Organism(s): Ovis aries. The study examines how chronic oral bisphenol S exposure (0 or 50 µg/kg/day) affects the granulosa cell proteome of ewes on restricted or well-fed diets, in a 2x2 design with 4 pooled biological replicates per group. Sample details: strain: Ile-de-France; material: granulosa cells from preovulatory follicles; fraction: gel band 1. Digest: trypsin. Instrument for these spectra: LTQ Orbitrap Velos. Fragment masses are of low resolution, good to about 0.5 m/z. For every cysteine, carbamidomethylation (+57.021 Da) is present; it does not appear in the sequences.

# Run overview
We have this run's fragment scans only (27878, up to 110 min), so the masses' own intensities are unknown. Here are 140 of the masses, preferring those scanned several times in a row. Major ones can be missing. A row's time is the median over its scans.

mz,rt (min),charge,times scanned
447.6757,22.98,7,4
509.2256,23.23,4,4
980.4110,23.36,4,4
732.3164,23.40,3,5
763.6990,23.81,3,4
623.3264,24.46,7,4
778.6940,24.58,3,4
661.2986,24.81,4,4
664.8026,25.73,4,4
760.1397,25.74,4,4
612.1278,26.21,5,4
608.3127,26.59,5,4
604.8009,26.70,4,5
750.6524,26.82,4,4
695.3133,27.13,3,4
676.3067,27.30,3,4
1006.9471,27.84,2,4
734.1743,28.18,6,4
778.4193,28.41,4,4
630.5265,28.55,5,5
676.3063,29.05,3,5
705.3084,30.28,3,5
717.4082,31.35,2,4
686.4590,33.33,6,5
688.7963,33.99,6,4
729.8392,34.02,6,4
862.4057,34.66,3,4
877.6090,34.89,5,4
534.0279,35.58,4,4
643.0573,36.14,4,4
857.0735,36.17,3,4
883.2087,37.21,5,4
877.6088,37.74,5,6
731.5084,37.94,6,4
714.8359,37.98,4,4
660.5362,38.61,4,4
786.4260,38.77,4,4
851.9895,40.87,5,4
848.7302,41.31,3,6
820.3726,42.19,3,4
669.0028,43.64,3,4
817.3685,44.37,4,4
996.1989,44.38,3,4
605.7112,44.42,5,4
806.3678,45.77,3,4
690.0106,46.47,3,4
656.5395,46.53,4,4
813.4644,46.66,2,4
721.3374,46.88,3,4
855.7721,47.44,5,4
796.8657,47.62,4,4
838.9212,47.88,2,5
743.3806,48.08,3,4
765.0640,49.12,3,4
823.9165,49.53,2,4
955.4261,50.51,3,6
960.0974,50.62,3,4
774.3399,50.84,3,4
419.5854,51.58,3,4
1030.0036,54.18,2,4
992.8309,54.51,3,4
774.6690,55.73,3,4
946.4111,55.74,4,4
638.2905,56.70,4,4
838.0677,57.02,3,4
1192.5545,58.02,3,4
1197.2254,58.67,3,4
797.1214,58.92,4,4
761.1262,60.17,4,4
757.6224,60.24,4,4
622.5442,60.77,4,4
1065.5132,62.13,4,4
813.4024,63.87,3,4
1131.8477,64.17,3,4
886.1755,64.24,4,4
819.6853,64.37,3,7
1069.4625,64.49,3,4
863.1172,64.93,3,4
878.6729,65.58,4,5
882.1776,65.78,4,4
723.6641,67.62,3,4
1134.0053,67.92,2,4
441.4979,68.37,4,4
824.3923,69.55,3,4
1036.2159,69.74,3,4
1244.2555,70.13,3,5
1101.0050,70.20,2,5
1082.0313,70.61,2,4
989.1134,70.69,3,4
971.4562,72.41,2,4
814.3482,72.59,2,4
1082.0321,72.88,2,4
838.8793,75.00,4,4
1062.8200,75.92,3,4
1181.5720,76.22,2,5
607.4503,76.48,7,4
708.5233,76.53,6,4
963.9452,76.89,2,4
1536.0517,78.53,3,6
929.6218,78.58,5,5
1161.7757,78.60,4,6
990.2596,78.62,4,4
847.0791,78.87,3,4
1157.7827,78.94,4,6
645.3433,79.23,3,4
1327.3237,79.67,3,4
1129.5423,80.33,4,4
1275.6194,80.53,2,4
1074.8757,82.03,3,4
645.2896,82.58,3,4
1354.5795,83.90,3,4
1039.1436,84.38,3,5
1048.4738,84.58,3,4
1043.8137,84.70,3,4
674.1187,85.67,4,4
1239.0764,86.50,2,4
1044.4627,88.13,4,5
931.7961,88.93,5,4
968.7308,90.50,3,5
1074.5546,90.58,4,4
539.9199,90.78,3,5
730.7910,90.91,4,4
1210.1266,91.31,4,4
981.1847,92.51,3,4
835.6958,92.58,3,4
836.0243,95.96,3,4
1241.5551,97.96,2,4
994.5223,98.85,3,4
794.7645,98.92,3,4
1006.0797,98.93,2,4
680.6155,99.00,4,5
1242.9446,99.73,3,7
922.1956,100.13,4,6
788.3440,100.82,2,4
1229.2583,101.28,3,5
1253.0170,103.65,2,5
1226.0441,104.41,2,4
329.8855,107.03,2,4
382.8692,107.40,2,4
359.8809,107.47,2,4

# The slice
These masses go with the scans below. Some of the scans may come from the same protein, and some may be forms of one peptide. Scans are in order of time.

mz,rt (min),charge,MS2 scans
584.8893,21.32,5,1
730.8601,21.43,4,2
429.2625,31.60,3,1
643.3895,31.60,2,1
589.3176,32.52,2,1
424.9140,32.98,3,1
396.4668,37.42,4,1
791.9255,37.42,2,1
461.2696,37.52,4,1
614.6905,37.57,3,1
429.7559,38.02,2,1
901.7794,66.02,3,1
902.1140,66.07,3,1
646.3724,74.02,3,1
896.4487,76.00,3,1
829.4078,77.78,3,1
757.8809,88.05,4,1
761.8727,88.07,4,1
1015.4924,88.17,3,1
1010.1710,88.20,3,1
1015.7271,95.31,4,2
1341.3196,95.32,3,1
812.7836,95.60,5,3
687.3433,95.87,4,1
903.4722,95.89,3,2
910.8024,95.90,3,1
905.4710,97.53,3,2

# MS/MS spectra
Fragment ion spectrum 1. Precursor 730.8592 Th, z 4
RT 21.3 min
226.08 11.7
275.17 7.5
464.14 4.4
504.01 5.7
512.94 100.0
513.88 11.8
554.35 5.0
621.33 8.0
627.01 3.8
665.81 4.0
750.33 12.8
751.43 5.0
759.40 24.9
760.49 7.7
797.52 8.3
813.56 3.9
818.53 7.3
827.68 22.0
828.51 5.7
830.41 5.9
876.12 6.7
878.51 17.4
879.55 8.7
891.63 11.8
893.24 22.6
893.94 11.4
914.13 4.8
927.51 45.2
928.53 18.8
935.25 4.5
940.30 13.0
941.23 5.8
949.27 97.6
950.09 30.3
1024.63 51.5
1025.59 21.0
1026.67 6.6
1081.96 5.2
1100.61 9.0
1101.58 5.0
Peak annotations:
m/z 226.08: b2-H2O
m/z 275.17: y2
m/z 512.94: y9++
m/z 759.40: y6
m/z 760.49: y6 isotope
m/z 797.52: b7
m/z 830.41: y7
m/z 876.12: b17-H2O++
m/z 893.24: y26+++
m/z 927.51: y8
m/z 928.53: y8 isotope
m/z 949.27: b19++
m/z 1024.63: y9
m/z 1025.59: y9 isotope
Likeliest peptide: DKPEAQKPSEKGEAGSEGAPPAPEEEKK
Confidence: 90%
Protein: Hypoxia up-regulated 1 (HYOU1, A0AC11BLX1)

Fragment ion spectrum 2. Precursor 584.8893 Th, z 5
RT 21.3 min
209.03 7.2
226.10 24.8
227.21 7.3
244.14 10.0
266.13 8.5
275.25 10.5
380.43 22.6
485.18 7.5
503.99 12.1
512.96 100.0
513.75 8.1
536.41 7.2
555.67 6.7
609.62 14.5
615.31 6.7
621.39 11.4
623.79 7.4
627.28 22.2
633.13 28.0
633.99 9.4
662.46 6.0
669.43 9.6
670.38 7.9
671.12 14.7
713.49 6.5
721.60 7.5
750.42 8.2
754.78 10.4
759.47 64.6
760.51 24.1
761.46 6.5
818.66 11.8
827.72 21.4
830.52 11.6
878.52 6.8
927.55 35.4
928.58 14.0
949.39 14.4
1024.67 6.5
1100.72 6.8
The same neutral mass as scan 1, in a different charge state and at about the same time. Shared peaks include scan 1's b19++, y2, y6, y7, y8, y9 and y9++.
Peak annotations:
m/z 226.10: b2-H2O
m/z 244.14: b2
m/z 275.25: y2
m/z 380.43: y6++
m/z 512.96: y9++
m/z 609.62: b18+++
m/z 633.13: b19+++
m/z 662.46: y5
m/z 669.43: b6
m/z 713.49: y14++
m/z 759.47: y6
m/z 760.51: y6 isotope
m/z 830.52: y7
m/z 927.55: y8
m/z 928.58: y8 isotope
m/z 949.39: b19++
m/z 1024.67: y9
Likeliest peptide: DKPEAQKPSEKGEAGSEGAPPAPEEEKK
Confidence: 90%
Protein: Hypoxia up-regulated 1 (HYOU1, A0AC11BLX1)

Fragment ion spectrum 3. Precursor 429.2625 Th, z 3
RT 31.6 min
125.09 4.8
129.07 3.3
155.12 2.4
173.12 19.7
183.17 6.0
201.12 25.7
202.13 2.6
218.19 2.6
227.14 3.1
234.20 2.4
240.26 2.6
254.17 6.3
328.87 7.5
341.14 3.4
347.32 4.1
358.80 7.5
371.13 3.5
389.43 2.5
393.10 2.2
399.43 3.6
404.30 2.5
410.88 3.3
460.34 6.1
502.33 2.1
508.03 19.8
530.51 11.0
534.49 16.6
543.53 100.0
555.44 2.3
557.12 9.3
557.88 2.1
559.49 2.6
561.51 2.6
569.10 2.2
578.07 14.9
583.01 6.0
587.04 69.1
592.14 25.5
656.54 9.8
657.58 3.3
Peak annotations:
m/z 173.12: a2
m/z 183.17: b2-H2O
m/z 201.12: b2
m/z 234.20: y2
m/z 254.17: b3-H2O
m/z 328.87: y6++
m/z 347.32: y3
m/z 460.34: y4
m/z 502.33: b5
m/z 508.03: y9++
m/z 534.49: y10-H2O++
m/z 543.53: y10++
m/z 559.49: y5
m/z 578.07: y11-H2O++
m/z 587.04: y11++
m/z 656.54: y6
m/z 657.58: y6 isotope
Likeliest peptide: LSATEKPVLLSK
Confidence: 99%
Protein: Hypoxia up-regulated 1 (HYOU1, A0AC11BLX1)

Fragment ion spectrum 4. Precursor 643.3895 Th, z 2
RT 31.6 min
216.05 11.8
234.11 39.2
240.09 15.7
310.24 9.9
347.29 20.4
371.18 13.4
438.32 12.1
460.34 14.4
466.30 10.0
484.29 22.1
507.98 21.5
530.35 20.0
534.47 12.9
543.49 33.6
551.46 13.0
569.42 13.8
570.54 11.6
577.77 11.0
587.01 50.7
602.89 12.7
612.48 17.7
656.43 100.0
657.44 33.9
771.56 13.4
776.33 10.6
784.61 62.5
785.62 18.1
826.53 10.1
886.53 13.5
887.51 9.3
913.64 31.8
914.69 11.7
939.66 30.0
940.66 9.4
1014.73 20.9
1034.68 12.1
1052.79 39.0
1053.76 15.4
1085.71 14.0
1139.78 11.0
The same neutral mass as scan 3, in a different charge state and at about the same time. Recurring here: that scan's y2, y3, y4, y6, y9++, y10++ and y11++.
Peak annotations:
m/z 234.11: y2
m/z 347.29: y3
m/z 460.34: y4
m/z 484.29: b5-H2O
m/z 507.98: y9++
m/z 543.49: y10++
m/z 587.01: y11++
m/z 612.48: b6-H2O
m/z 656.43: y6
m/z 657.44: y6 isotope
m/z 784.61: y7
m/z 785.62: y7 isotope
m/z 826.53: b8
m/z 913.64: y8
m/z 914.69: y8 isotope
m/z 939.66: b9
m/z 940.66: b9 isotope
m/z 1014.73: y9
m/z 1034.68: b10-H2O
m/z 1052.79: b10
m/z 1053.76: b10 isotope
m/z 1085.71: y10
m/z 1139.78: b11
Likeliest peptide: LSATEKPVLLSK
Confidence: 99%
Protein: Hypoxia up-regulated 1 (HYOU1, A0AC11BLX1)

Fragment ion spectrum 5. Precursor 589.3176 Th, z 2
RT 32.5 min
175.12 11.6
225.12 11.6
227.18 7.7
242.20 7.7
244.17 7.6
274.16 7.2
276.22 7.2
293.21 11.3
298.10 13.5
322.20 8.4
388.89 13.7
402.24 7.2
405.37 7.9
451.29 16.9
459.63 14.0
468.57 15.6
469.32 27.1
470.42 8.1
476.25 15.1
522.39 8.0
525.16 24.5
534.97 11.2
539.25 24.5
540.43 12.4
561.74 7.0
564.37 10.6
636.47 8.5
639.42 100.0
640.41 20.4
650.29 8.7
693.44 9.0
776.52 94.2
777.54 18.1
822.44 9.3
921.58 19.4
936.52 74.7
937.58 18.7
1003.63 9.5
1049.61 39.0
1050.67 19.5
Peak annotations:
m/z 175.12: y1
m/z 225.12: b2-NH3
m/z 242.20: b2
m/z 322.20: y2
m/z 388.89: y6++
m/z 402.24: b3
m/z 451.29: y3-H2O
m/z 469.32: y3
m/z 470.42: y3 isotope
m/z 522.39: b4-NH3
m/z 539.25: b4
m/z 564.37: y4-H2O
m/z 639.42: y5
m/z 640.41: y5 isotope
m/z 776.52: y6
m/z 777.54: y6 isotope
m/z 936.52: y7
m/z 937.58: y7 isotope
m/z 1003.63: b8
m/z 1049.61: y8
m/z 1050.67: y8 isotope
Likeliest peptide: KLCHGLFFR
Confidence: 99%
Protein: Hypoxia up-regulated 1 (HYOU1, A0AC11BLX1)

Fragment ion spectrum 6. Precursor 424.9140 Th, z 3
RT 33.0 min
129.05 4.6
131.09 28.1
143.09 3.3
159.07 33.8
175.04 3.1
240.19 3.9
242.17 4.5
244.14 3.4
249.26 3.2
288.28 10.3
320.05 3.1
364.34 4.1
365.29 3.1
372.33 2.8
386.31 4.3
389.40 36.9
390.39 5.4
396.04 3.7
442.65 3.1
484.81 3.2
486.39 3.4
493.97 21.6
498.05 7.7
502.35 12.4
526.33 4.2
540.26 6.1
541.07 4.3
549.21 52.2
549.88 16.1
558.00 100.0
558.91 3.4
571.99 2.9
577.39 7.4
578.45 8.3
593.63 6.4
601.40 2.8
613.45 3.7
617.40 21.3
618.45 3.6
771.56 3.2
Peak annotations:
m/z 131.09: a2
m/z 159.07: b2
m/z 288.28: y2
m/z 386.31: b7++
m/z 389.40: y3
m/z 390.39: y3 isotope
m/z 493.97: y8++
m/z 502.35: y4
m/z 549.88: b10++
m/z 558.00: y9++
m/z 593.63: y10++
m/z 617.40: y5
m/z 618.45: y5 isotope
m/z 771.56: b7
Likeliest peptide: SAQKLQDLTLR
Confidence: 99%
Protein: Hypoxia up-regulated 1 (HYOU1, A0AC11BLX1)

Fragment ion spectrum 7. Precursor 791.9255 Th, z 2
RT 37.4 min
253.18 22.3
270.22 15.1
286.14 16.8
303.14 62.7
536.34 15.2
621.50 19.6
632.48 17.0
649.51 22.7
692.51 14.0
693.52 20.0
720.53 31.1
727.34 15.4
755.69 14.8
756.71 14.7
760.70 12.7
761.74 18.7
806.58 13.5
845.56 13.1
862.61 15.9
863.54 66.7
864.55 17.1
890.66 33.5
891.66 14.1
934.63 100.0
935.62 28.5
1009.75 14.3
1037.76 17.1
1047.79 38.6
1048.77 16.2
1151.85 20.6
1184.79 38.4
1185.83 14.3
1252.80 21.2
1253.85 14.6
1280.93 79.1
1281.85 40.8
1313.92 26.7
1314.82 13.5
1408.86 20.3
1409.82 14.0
Peak annotations:
m/z 253.18: b2-NH3
m/z 270.22: b2
m/z 303.14: y2
m/z 536.34: b4
m/z 621.50: a5
m/z 632.48: b5-NH3
m/z 649.51: b5
m/z 693.52: y5
m/z 720.53: b6
m/z 806.58: y6
m/z 845.56: y7-H2O
m/z 863.54: y7
m/z 864.55: y7 isotope
m/z 890.66: b8
m/z 891.66: b8 isotope
m/z 934.63: y8
m/z 935.62: y8 isotope
m/z 1009.75: a9
m/z 1037.76: b9
m/z 1047.79: y9
m/z 1048.77: y9 isotope
m/z 1151.85: b10
m/z 1184.79: y10
m/z 1185.83: y10 isotope
m/z 1252.80: a11
m/z 1280.93: b11
m/z 1281.85: b11 isotope
m/z 1313.92: y11
m/z 1314.82: y11 isotope
m/z 1408.86: b12
m/z 1409.82: b12 isotope
Likeliest peptide: LREHLAGLFNEQR
Confidence: 99%
Protein: Hypoxia up-regulated 1 (HYOU1, A0AC11BLX1)

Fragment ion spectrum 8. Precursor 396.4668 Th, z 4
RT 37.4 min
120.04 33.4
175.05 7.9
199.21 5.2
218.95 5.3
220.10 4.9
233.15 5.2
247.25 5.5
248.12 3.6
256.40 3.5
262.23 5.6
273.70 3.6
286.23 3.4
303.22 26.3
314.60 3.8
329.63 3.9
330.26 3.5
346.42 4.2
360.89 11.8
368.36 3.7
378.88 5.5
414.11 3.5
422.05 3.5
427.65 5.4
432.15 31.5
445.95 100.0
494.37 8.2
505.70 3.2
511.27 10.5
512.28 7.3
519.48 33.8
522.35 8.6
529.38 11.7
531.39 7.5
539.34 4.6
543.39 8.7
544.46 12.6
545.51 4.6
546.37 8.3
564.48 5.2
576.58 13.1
Peak annotations:
m/z 120.04: imm F
m/z 175.05: y1
m/z 303.22: y2
m/z 360.89: b6++
m/z 432.15: y3
m/z 445.95: b8++
m/z 519.48: b9++
m/z 546.37: y4
m/z 576.58: b10++
Likeliest peptide: LREHLAGLFNEQR
Confidence: 99%
Protein: Hypoxia up-regulated 1 (HYOU1, A0AC11BLX1)

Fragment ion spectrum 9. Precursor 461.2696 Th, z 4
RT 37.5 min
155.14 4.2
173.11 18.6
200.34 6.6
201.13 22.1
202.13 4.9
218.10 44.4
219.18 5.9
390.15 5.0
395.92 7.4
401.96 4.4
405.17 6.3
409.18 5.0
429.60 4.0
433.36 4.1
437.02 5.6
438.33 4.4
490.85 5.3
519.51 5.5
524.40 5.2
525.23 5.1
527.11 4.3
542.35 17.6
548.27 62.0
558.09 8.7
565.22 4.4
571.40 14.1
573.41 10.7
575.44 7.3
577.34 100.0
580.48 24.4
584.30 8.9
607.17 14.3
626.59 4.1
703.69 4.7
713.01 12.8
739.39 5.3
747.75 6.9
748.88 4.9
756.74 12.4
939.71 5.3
Peak annotations:
m/z 173.11: a2
m/z 201.13: b2
m/z 218.10: y2
m/z 395.92: y7++
m/z 527.11: b10++
m/z 542.35: y15-H2O+++ or b15+++
m/z 548.27: y15+++
m/z 571.40: y16-H2O+++ or y16-NH3+++
m/z 575.44: y5
m/z 577.34: y16+++
m/z 607.17: y11++
m/z 939.71: b9
Likeliest peptide: LSATEKPVLLSKDIEAK
Confidence: 99%
Protein: Hypoxia up-regulated 1 (HYOU1, A0AC11BLX1)

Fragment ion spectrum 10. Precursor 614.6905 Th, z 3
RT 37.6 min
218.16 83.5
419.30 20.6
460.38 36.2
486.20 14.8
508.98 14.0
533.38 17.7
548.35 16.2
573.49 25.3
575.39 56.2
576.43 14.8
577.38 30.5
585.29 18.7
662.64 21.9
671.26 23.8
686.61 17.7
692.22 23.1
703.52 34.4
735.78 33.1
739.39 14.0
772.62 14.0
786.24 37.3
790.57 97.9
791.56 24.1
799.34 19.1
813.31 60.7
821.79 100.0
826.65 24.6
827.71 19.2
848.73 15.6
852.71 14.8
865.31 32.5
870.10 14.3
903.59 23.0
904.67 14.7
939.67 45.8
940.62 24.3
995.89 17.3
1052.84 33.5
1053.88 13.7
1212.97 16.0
Same neutral mass as scan 9, at another charge and at about the same time. Shared peaks include scan 9's b9, y2, y5, y15+++ and y16+++.
Peak annotations:
m/z 218.16: y2
m/z 460.38: y4
m/z 508.98: y9++
m/z 548.35: y15+++
m/z 575.39: y5
m/z 576.43: y5 isotope
m/z 577.38: y16+++
m/z 671.26: y12++
m/z 692.22: b13++
m/z 703.52: y6
m/z 735.78: y13++
m/z 772.62: y7-H2O
m/z 786.24: y14++
m/z 790.57: y7
m/z 791.56: y7 isotope
m/z 813.31: b15++
m/z 821.79: y15++
m/z 826.65: b8
m/z 848.73: b16++
m/z 865.31: y16++
m/z 903.59: y8
m/z 904.67: y8 isotope
m/z 939.67: b9
m/z 940.62: b9 isotope
m/z 1052.84: b10
m/z 1053.88: b10 isotope
Likeliest peptide: LSATEKPVLLSKDIEAK
Confidence: 99%
Protein: Hypoxia up-regulated 1 (HYOU1, A0AC11BLX1)

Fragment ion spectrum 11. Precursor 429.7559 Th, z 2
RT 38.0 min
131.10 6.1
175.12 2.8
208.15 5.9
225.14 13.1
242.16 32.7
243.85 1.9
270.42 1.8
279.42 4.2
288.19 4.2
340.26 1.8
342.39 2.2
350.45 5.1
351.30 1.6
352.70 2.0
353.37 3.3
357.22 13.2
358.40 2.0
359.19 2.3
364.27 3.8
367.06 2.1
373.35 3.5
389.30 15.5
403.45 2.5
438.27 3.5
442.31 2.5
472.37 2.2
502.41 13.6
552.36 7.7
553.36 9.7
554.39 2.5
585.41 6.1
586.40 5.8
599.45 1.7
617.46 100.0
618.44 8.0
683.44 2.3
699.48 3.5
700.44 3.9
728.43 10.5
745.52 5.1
Against scan 6, this peptide measures about 414.22 Da lighter. Shared peaks include scan 6's y2, y3, y4 and y5. Moved by the same mass: that scan's b7 to 357.22 (b3 here).
Peak annotations:
m/z 175.12: y1
m/z 225.14: b2-NH3
m/z 242.16: b2
m/z 288.19: y2
m/z 340.26: b3-NH3
m/z 357.22: b3
m/z 358.40: b3 isotope
m/z 373.35: y6++
m/z 389.30: y3
m/z 442.31: a4
m/z 502.41: y4
m/z 553.36: b5-H2O
m/z 599.45: y5-H2O
m/z 617.46: y5
m/z 618.44: y5 isotope
m/z 728.43: y6-NH3
m/z 745.52: y6
Likeliest peptide: LQDLTLR
Confidence: 99%
Protein: Hypoxia up-regulated 1 (HYOU1, A0AC11BLX1)

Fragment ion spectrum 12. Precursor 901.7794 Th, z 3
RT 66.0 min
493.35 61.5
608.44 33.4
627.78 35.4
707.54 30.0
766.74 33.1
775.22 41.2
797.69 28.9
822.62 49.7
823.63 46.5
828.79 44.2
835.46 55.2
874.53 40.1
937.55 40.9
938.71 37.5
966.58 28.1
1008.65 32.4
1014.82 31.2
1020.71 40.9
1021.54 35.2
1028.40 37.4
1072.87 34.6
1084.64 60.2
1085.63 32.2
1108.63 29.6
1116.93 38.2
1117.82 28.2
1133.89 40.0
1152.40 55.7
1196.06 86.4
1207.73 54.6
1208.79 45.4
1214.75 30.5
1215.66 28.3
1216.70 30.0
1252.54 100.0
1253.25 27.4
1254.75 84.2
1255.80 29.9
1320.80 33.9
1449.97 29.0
Peak annotations:
m/z 493.35: y4
m/z 608.44: y5
m/z 707.54: y6
m/z 797.69: y22+++
m/z 822.62: y7
m/z 835.46: y23+++
m/z 937.55: y8
m/z 966.58: y17++
m/z 1008.65: b10
m/z 1084.64: y9
m/z 1085.63: y9 isotope
m/z 1116.93: y20++
m/z 1152.40: y21++
m/z 1196.06: y22++
m/z 1207.73: b12
m/z 1208.79: b12 isotope
m/z 1252.54: y23++
m/z 1254.75: y11
m/z 1255.80: y11 isotope
m/z 1320.80: b13
m/z 1449.97: b14
Likeliest peptide: TVLSANADHVAQIEGLM[Oxidation]DDVDFKAK
Confidence: 99%
Protein: Hypoxia up-regulated 1 (HYOU1, A0AC11BLX1)

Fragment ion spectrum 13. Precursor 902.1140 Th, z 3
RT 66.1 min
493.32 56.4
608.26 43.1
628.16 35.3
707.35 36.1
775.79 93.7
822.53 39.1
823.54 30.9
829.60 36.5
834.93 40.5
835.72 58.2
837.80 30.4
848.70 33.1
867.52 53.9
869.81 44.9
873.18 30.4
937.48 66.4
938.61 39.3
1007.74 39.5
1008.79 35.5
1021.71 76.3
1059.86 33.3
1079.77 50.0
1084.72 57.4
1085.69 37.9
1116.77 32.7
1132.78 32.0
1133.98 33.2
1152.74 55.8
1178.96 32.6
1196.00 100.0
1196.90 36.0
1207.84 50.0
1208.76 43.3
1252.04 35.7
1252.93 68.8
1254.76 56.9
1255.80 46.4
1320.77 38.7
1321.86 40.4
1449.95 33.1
Peak annotations:
m/z 493.32: y4
m/z 608.26: y5
m/z 707.35: y6
m/z 822.53: y7
m/z 848.70: y15++
m/z 937.48: y8
m/z 938.61: y8 isotope
m/z 1059.86: y19++
m/z 1079.77: b11
m/z 1084.72: y9
m/z 1085.69: y9 isotope
m/z 1116.77: y20++
m/z 1196.00: y22++
m/z 1207.84: b12
m/z 1208.76: b12 isotope
m/z 1252.04: y23++
m/z 1254.76: y11
m/z 1255.80: y11 isotope
m/z 1320.77: b13
m/z 1321.86: b13 isotope
m/z 1449.95: b14
Likeliest peptide: TVLSANADHVAQIEGLM[Oxidation]DDVDFKAK via the M+1 peak
Confidence: 95%
Protein: Hypoxia up-regulated 1 (HYOU1, A0AC11BLX1)

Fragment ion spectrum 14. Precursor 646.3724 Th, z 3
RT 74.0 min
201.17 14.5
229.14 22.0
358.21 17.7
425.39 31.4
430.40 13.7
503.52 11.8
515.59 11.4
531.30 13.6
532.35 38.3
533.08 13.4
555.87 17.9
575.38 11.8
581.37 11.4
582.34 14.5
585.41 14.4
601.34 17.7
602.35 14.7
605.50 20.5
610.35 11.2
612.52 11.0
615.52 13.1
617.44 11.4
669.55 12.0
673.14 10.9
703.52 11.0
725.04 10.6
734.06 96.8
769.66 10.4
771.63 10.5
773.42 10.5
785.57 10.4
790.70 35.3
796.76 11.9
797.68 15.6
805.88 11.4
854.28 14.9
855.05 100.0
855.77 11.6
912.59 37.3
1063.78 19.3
Peak annotations:
m/z 201.17: a2
m/z 229.14: b2
m/z 358.21: b3
m/z 555.87: y11++
m/z 582.34: y5-H2O or b5-H2O
m/z 605.50: y12++ or b11++
m/z 669.55: y13++ or b13++
m/z 725.04: y14-H2O++
m/z 734.06: y14++
m/z 785.57: y8
m/z 790.70: y15++
m/z 855.05: y16++
m/z 912.59: y17++
Likeliest peptide: LDEIEQVILVGGATRVPK
Confidence: 99%
Protein: Hypoxia up-regulated 1 (HYOU1, A0AC11BLX1)

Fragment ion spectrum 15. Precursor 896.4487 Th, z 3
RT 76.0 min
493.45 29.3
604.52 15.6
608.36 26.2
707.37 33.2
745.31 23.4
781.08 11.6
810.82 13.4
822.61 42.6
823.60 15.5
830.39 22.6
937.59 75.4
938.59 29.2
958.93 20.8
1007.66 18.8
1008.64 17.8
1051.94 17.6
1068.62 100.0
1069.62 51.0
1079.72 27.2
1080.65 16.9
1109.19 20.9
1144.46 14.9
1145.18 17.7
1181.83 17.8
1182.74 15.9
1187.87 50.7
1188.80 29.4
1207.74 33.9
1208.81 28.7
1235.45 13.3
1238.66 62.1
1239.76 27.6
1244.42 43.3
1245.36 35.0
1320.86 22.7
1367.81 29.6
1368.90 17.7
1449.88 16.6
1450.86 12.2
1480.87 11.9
Relative to scan 12, the neutral mass is about 15.99 Da lighter. Recurring here: that scan's b12, b13, b14, y4, y5, y6, y7 and y8. Shifted by that mass, divided by the ion's charge: that scan's y9 to 1068.62, y11 to 1238.66, y17++ to 958.93, y21++ to 1144.46, y22++ to 1187.87.
Peak annotations:
m/z 493.45: y4
m/z 604.52: b12++
m/z 608.36: y5
m/z 707.37: y6
m/z 810.82: b16++
m/z 822.61: y7
m/z 823.60: y7 isotope
m/z 937.59: y8
m/z 938.59: y8 isotope
m/z 958.93: y17++
m/z 1051.94: y19++
m/z 1068.62: y9
m/z 1069.62: y9 isotope
m/z 1079.72: b11
m/z 1080.65: b11 isotope
m/z 1144.46: y21++
m/z 1181.83: y10
m/z 1182.74: y10 isotope
m/z 1187.87: y22++
m/z 1207.74: b12
m/z 1208.81: b12 isotope
m/z 1235.45: y23-H2O++ or b23++
m/z 1238.66: y11
m/z 1239.76: y11 isotope
m/z 1244.42: y23++
m/z 1320.86: b13
m/z 1367.81: y12
m/z 1368.90: y12 isotope
m/z 1449.88: b14
m/z 1450.86: b14 isotope
m/z 1480.87: y13
Likeliest peptide: TVLSANADHVAQIEGLMDDVDFKAK
Confidence: 99%
Protein: Hypoxia up-regulated 1 (HYOU1, A0AC11BLX1)

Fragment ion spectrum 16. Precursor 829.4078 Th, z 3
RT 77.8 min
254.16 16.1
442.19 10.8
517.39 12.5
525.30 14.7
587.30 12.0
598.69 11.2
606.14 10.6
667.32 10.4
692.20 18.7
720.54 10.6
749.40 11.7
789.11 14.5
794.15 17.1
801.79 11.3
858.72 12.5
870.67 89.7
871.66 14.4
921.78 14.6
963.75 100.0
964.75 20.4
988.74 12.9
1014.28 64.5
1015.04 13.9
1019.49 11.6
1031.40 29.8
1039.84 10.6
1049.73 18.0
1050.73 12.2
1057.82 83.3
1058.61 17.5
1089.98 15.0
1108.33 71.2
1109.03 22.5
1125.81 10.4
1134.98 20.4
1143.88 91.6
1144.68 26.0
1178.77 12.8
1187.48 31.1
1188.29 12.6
Peak annotations:
m/z 254.16: b3-H2O
m/z 442.19: b5-H2O
m/z 517.39: y4
m/z 525.30: y10++
m/z 598.69: y11++
m/z 692.20: y13++
m/z 749.40: y14++
m/z 870.67: y16++
m/z 963.75: y17++
m/z 1014.28: y18++
m/z 1049.73: y10
m/z 1050.73: y10 isotope
m/z 1057.82: y19++
m/z 1108.33: y20++
m/z 1143.88: y21++
m/z 1187.48: y22++
Likeliest peptide: LSATSTWLEDEGFGATTAMLKEK
Confidence: 99%
Protein: Hypoxia up-regulated 1 (HYOU1, A0AC11BLX1)

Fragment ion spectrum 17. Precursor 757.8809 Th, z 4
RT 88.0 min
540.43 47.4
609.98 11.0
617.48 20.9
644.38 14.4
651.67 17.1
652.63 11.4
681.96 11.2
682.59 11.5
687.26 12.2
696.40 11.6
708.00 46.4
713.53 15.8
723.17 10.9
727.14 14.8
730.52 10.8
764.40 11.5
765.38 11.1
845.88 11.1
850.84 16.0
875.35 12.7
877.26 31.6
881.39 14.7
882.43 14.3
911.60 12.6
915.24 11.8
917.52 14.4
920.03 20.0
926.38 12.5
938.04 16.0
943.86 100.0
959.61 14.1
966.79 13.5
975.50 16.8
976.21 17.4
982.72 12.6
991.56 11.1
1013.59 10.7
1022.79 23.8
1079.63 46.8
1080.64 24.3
Peak annotations: nothing assigned
Likeliest peptide: none found

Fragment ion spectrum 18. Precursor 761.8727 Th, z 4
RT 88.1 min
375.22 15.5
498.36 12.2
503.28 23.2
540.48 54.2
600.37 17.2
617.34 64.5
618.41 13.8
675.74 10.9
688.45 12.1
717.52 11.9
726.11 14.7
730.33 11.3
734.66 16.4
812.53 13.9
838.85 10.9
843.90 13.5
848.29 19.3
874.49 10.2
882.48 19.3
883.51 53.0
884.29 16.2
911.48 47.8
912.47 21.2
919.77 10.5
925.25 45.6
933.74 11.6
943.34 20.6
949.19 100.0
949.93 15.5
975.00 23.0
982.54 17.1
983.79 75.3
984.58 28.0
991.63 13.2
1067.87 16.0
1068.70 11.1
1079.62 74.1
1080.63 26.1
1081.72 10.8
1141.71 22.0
Peak annotations:
m/z 375.22: y3
m/z 503.28: y4
m/z 540.48: y9++
m/z 617.34: y5
m/z 618.41: y5 isotope
m/z 843.90: y22+++
m/z 874.49: b16-H2O++
m/z 882.48: y23+++
m/z 883.51: b16++
m/z 911.48: y7
m/z 912.47: y7 isotope
m/z 925.25: y24+++ or b17-H2O++
m/z 949.19: y25+++
m/z 982.54: y8
m/z 983.79: b18++
m/z 1067.87: b20++
m/z 1079.62: y9
m/z 1080.63: y9 isotope
Likeliest peptide: SLAEDFAEQPIKDAVITVPAFFNQAER + a calcium ion in place of two protons (+37.947 Da) (site open)
Confidence: 90%
Protein: Hypoxia up-regulated 1 (HYOU1, A0AC11BLX1)

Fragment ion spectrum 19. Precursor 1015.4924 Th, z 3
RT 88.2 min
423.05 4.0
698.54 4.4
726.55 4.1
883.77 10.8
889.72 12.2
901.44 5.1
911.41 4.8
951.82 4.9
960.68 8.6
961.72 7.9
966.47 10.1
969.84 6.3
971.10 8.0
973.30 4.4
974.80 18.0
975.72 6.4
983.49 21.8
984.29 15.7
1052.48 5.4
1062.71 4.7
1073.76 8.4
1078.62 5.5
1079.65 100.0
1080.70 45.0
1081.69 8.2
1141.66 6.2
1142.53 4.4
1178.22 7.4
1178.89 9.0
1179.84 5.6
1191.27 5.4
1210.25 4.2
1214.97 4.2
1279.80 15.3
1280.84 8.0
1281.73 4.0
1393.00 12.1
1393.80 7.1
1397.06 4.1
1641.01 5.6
Peak annotations:
m/z 883.77: b16++
m/z 901.44: b8
m/z 911.41: y7
m/z 974.80: b18-H2O++
m/z 983.49: b18++
m/z 1062.71: y9-NH3
m/z 1079.65: y9
m/z 1080.70: y9 isotope
m/z 1178.89: y10
m/z 1179.84: y10 isotope
m/z 1214.97: b22++
m/z 1279.80: y11
m/z 1280.84: y11 isotope
m/z 1393.00: y12
Likeliest peptide: SLAEDFAEQPIKDAVITVPAFFNQAER, carrying a calcium ion in place of two protons (+37.947 Da) at an undetermined site
Confidence: 40%
Protein: Hypoxia up-regulated 1 (HYOU1, A0AC11BLX1), if the peptide is right

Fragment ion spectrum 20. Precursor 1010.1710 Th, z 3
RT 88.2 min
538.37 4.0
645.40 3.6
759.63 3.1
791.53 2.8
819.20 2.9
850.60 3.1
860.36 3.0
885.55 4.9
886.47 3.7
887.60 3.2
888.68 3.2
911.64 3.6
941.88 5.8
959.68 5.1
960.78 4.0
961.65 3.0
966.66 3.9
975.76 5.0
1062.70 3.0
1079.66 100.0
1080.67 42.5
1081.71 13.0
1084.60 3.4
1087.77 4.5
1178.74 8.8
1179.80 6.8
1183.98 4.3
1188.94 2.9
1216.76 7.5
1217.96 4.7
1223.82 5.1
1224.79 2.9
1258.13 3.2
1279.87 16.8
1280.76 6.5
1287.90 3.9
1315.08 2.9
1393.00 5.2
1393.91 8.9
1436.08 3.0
Peak annotations:
m/z 645.40: b6-H2O
m/z 819.20: b15++
m/z 885.55: b8
m/z 911.64: y7
m/z 966.66: b18-H2O++
m/z 1062.70: y9-NH3
m/z 1079.66: y9
m/z 1080.67: y9 isotope
m/z 1178.74: y10
m/z 1179.80: y10 isotope
m/z 1183.98: y21++
m/z 1223.82: b11
m/z 1224.79: b11 isotope
m/z 1279.87: y11
m/z 1280.76: y11 isotope
m/z 1315.08: y23++
m/z 1393.00: y12
Likeliest peptide: SLAEDFAEQPIKDAVITVPAFFNQAER and a sodium ion in place of a proton (+21.982 Da), position not fixed by the fragments
Confidence: 40%
Protein: Hypoxia up-regulated 1 (HYOU1, A0AC11BLX1), if the peptide is right

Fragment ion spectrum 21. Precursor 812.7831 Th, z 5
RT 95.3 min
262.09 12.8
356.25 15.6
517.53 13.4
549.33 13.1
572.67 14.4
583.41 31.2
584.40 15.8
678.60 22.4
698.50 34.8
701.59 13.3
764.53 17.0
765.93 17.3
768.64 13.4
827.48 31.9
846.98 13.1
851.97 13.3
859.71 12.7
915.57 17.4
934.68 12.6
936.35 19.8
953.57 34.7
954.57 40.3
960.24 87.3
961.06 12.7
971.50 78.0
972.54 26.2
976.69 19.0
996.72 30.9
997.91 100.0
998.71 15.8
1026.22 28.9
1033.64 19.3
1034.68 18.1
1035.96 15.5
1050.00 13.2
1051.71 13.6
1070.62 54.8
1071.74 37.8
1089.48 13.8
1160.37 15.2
Peak annotations:
m/z 356.25: b3
m/z 517.53: y9++
m/z 549.33: y5
m/z 583.41: b5
m/z 584.40: b5 isotope
m/z 678.60: y6
m/z 698.50: b6
m/z 827.48: b7
m/z 953.57: b9-H2O
m/z 960.24: y25+++
m/z 971.50: b9
m/z 972.54: b9 isotope
m/z 976.69: b18-H2O++
m/z 996.72: y17++
m/z 997.91: y26+++
m/z 1026.22: b19-H2O++
m/z 1033.64: y9
m/z 1070.62: b10
m/z 1071.74: b10 isotope
m/z 1089.48: y19++
Likeliest peptide: AHFNLDESGVLSLDRVESVFETLVEDSPEEESTLTK and a calcium ion in place of two protons (+37.947 Da), position not fixed by the fragments
Confidence: 40%
Protein: Hypoxia up-regulated 1 (HYOU1, A0AC11BLX1), if the peptide is right

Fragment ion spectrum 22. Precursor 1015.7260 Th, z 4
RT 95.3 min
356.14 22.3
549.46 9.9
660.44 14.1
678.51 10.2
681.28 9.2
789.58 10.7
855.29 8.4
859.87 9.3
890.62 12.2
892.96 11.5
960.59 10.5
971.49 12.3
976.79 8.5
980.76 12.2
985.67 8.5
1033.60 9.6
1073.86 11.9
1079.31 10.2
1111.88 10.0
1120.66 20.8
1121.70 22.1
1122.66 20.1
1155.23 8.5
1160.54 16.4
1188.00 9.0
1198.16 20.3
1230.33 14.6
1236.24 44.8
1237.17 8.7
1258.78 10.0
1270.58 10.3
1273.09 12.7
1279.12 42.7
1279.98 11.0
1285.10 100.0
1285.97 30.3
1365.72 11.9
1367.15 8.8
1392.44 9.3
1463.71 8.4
Peak annotations:
m/z 356.14: b3
m/z 549.46: y5
m/z 660.44: y6-H2O
m/z 678.51: y6
m/z 681.28: b6-NH3
m/z 971.49: b9
m/z 976.79: b18-H2O++
m/z 985.67: b18++
m/z 1033.60: y9
m/z 1120.66: y10
m/z 1121.70: y30+++
m/z 1270.58: b12
m/z 1285.10: y34+++
m/z 1365.72: b13-H2O
Likeliest peptide: AHFNLDESGVLSLDRVESVFETLVEDSPEEESTLTK and a calcium ion in place of two protons (+37.947 Da), position not fixed by the fragments
Confidence: 40%
Protein: Hypoxia up-regulated 1 (HYOU1, A0AC11BLX1), if the peptide is right

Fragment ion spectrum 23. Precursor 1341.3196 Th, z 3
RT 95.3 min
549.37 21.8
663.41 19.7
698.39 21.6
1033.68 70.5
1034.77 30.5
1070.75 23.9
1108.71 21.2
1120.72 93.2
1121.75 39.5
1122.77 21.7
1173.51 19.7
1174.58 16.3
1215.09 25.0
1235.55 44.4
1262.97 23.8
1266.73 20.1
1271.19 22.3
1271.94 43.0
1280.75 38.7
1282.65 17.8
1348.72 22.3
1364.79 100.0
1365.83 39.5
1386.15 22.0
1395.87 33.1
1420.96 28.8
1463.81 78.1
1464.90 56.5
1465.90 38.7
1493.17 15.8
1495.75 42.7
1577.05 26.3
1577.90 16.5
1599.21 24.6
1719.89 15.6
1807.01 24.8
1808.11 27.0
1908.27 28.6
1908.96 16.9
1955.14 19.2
Peak annotations:
m/z 549.37: y5
m/z 698.39: b6
m/z 1033.68: y9
m/z 1034.77: y9 isotope
m/z 1070.75: y19++ or b10
m/z 1108.71: b20++
m/z 1120.72: y10
m/z 1121.75: y10 isotope
m/z 1173.51: b21++
m/z 1235.55: y11
m/z 1262.97: y22++
m/z 1271.19: b23-H2O++
m/z 1364.79: y12
m/z 1365.83: y12 isotope
m/z 1463.81: y13
m/z 1464.90: y13 isotope
m/z 1577.05: y14
m/z 1577.90: y14 isotope
m/z 1807.01: y16
m/z 1808.11: y16 isotope
Likeliest peptide: AHFNLDESGVLSLDRVESVFETLVEDSPEEESTLTK
Confidence: 90%
Protein: Hypoxia up-regulated 1 (HYOU1, A0AC11BLX1)

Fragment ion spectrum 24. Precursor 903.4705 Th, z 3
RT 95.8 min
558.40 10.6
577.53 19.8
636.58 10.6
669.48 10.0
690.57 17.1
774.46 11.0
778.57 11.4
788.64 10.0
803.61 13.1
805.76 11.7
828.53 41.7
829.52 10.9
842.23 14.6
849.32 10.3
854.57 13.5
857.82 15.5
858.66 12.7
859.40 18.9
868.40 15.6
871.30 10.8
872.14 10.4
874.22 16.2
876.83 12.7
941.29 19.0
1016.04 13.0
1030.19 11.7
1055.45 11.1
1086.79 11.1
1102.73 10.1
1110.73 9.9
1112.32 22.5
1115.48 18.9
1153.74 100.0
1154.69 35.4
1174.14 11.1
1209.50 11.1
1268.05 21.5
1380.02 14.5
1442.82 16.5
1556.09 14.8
Peak annotations:
m/z 577.53: y10++
m/z 774.46: b7
m/z 778.57: b14++
m/z 788.64: y14-H2O++
m/z 828.53: y7
m/z 829.52: y7 isotope
m/z 941.29: b17++
m/z 1102.73: y20++ or b20-H2O++
m/z 1115.48: b10
m/z 1153.74: y10
m/z 1154.69: y10 isotope
m/z 1268.05: b23++
m/z 1442.82: b13
m/z 1556.09: b14
Likeliest peptide: M[Oxidation]VEEIGVELVVLDLPDLPEDQLAR
Confidence: 90%
Protein: Hypoxia up-regulated 1 (HYOU1, A0AC11BLX1)

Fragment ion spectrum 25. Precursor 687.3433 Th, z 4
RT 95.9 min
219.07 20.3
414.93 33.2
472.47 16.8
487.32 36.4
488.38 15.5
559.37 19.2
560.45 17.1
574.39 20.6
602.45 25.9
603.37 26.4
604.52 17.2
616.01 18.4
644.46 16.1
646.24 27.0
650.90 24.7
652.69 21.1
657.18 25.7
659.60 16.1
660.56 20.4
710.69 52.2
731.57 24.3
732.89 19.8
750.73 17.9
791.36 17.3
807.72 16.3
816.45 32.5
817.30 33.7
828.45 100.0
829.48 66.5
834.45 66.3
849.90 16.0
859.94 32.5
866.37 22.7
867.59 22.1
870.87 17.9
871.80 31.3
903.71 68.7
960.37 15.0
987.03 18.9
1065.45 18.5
Peak annotations:
m/z 414.93: y7++
m/z 487.32: y4
m/z 488.38: y4 isotope
m/z 602.45: y5
m/z 710.69: y12++
m/z 731.57: y6
m/z 807.72: y14-H2O++
m/z 816.45: y14++
m/z 828.45: y7
m/z 829.48: y7 isotope
m/z 866.37: y15++
m/z 903.71: b16++ or b8
m/z 960.37: b17++
m/z 987.03: y17++
m/z 1065.45: y19++
Likeliest peptide: M[Oxidation]VEEIGVELVVLDLPDLPEDQLAR plus a calcium ion in place of two protons (+37.947 Da), site not determined
Confidence: 40%
Protein: Hypoxia up-regulated 1 (HYOU1, A0AC11BLX1), if the peptide is right

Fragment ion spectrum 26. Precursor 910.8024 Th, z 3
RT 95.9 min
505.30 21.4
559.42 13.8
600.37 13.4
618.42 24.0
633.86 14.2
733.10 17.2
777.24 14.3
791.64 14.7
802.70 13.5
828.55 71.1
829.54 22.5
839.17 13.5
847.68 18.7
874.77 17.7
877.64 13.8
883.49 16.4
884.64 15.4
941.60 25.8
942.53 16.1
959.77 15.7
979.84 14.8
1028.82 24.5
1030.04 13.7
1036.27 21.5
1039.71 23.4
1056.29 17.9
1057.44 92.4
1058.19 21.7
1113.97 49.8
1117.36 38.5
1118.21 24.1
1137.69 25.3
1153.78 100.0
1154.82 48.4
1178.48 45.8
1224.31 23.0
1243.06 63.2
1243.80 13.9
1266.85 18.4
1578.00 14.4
Peak annotations:
m/z 505.30: b4
m/z 600.37: b5-H2O
m/z 618.42: b5
m/z 733.10: b13++
m/z 828.55: y7
m/z 829.54: y7 isotope
m/z 941.60: y8
m/z 942.53: y8 isotope
m/z 1028.82: y18++
m/z 1039.71: y9-NH3
m/z 1056.29: b19-H2O++
m/z 1057.44: y19++
m/z 1113.97: y20++
m/z 1137.69: b10
m/z 1153.78: y10
m/z 1154.82: y10 isotope
m/z 1178.48: y21++
m/z 1243.06: y22++ or b22++
m/z 1266.85: y11
m/z 1578.00: b14
Likeliest peptide: M[Oxidation]VEEIGVELVVLDLPDLPEDQLAR with a sodium ion in place of a proton (+21.982 Da); the site is not settled
Confidence: 40%
Protein: Hypoxia up-regulated 1 (HYOU1, A0AC11BLX1), if the peptide is right

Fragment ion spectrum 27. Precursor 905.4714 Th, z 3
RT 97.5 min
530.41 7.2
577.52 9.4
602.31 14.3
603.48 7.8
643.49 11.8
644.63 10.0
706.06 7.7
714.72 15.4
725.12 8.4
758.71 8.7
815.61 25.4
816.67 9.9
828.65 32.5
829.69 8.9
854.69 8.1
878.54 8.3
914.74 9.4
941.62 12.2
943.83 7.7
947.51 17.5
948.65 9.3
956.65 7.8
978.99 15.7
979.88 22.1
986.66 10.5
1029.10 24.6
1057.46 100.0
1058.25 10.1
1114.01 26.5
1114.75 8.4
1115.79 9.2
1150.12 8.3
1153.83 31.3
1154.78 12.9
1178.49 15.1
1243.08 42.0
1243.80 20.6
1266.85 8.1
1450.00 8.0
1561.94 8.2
Peak annotations:
m/z 577.52: y10++
m/z 602.31: b5 or y5
m/z 725.12: b13++
m/z 758.71: b7 or y13++
m/z 828.65: y7
m/z 829.69: y7 isotope
m/z 878.54: b16-H2O++
m/z 914.74: y16++
m/z 941.62: y8
m/z 978.99: y17++
m/z 1057.46: y19++ or b19++
m/z 1114.01: y20++
m/z 1114.75: b20++
m/z 1153.83: y10
m/z 1154.78: y10 isotope
m/z 1178.49: y21++ or b21++
m/z 1243.08: y22++
m/z 1266.85: y11
m/z 1561.94: b14
Likeliest peptide: MVEEIGVELVVLDLPDLPEDQLAR + a sodium ion in place of a proton (+21.982 Da) (site open)
Confidence: 40%
Protein: Hypoxia up-regulated 1 (HYOU1, A0AC11BLX1), if the peptide is right

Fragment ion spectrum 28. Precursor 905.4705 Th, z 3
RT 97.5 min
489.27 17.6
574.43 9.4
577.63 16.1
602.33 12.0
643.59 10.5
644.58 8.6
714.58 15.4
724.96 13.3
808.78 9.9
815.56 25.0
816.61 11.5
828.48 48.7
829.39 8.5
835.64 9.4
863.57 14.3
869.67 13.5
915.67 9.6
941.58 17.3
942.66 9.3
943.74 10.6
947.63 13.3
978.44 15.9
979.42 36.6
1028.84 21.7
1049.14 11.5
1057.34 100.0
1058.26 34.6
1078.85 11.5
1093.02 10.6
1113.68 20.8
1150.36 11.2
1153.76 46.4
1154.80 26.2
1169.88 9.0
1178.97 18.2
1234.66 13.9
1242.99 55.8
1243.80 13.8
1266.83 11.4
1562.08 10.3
Peak annotations:
m/z 489.27: b4
m/z 577.63: y10++
m/z 602.33: b5 or y5
m/z 724.96: b13++
m/z 808.78: y14++
m/z 828.48: y7
m/z 829.39: y7 isotope
m/z 941.58: y8
m/z 942.66: y8 isotope
m/z 979.42: y17++
m/z 1028.84: y18++
m/z 1057.34: y19++ or b19++
m/z 1113.68: y20++
m/z 1153.76: y10
m/z 1154.80: y10 isotope
m/z 1169.88: b21-H2O++ or y21-NH3++
m/z 1178.97: b21++
m/z 1242.99: y22++
m/z 1266.83: y11
Likeliest peptide: MVEEIGVELVVLDLPDLPEDQLAR, carrying a sodium ion in place of a proton (+21.982 Da) at an undetermined site
Confidence: 40%
Protein: Hypoxia up-regulated 1 (HYOU1, A0AC11BLX1), if the peptide is right

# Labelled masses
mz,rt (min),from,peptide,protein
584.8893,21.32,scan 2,DKPEAQKPSEKGEAGSEGAPPAPEEEKK,HYOU1
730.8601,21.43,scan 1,DKPEAQKPSEKGEAGSEGAPPAPEEEKK,HYOU1
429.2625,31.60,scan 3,LSATEKPVLLSK,HYOU1
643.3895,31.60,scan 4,LSATEKPVLLSK,HYOU1
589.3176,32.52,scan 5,KLCHGLFFR,HYOU1
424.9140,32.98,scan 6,SAQKLQDLTLR,HYOU1
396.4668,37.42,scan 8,LREHLAGLFNEQR,HYOU1
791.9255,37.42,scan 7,LREHLAGLFNEQR,HYOU1
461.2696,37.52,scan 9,LSATEKPVLLSKDIEAK,HYOU1
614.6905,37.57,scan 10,LSATEKPVLLSKDIEAK,HYOU1
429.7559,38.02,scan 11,LQDLTLR,HYOU1
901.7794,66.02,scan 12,TVLSANADHVAQIEGLM[Oxidation]DDVDFKAK,HYOU1
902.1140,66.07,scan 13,TVLSANADHVAQIEGLM[Oxidation]DDVDFKAK via the M+1 peak,HYOU1
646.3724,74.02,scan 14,LDEIEQVILVGGATRVPK,HYOU1
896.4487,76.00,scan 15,TVLSANADHVAQIEGLMDDVDFKAK,HYOU1
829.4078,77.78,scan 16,LSATSTWLEDEGFGATTAMLKEK,HYOU1
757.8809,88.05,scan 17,no label,-
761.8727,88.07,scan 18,SLAEDFAEQPIKDAVITVPAFFNQAER with a calcium ion in place of two protons (+37.947 Da); the site is not settled,HYOU1
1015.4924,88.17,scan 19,SLAEDFAEQPIKDAVITVPAFFNQAER with a calcium ion in place of two protons (+37.947 Da); the site is not settled (only a guess),"HYOU1, if the peptide is right"
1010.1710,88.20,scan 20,"SLAEDFAEQPIKDAVITVPAFFNQAER plus a sodium ion in place of a proton (+21.982 Da), site not determined (only a guess)","HYOU1, if the peptide is right"
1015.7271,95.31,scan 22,AHFNLDESGVLSLDRVESVFETLVEDSPEEESTLTK + a calcium ion in place of two protons (+37.947 Da) (site open) (only a guess),"HYOU1, if the peptide is right"
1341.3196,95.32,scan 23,AHFNLDESGVLSLDRVESVFETLVEDSPEEESTLTK,HYOU1
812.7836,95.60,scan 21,AHFNLDESGVLSLDRVESVFETLVEDSPEEESTLTK + a calcium ion in place of two protons (+37.947 Da) (site open) (only a guess),"HYOU1, if the peptide is right"
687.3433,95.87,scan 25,M[Oxidation]VEEIGVELVVLDLPDLPEDQLAR with a calcium ion in place of two protons (+37.947 Da) (unlocalised) (only a guess),"HYOU1, if the peptide is right"
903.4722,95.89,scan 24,M[Oxidation]VEEIGVELVVLDLPDLPEDQLAR,HYOU1
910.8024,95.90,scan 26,"M[Oxidation]VEEIGVELVVLDLPDLPEDQLAR and a sodium ion in place of a proton (+21.982 Da), position not fixed by the fragments (only a guess)","HYOU1, if the peptide is right"
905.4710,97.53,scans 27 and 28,MVEEIGVELVVLDLPDLPEDQLAR with a sodium ion in place of a proton (+21.982 Da); the site is not settled (only a guess),"HYOU1, if the peptide is right"

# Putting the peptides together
- Scans 1, 2, 3, 4, 5, 6, 7, 8, 9, 10, 11, 12, 13, 14, 15, 16, 18, 23 and 24: 13 peptides of Hypoxia up-regulated 1 (HYOU1, A0AC11BLX1). These scans cover residues 210-236, 330-342, 369-393, 425-442, 592-627, 710-737, 746-780, 826-848, 854-862 and 929-945 of its 1052 residues. Scans 19, 20, 21, 22, 25, 26, 27 and 28 may belong here too.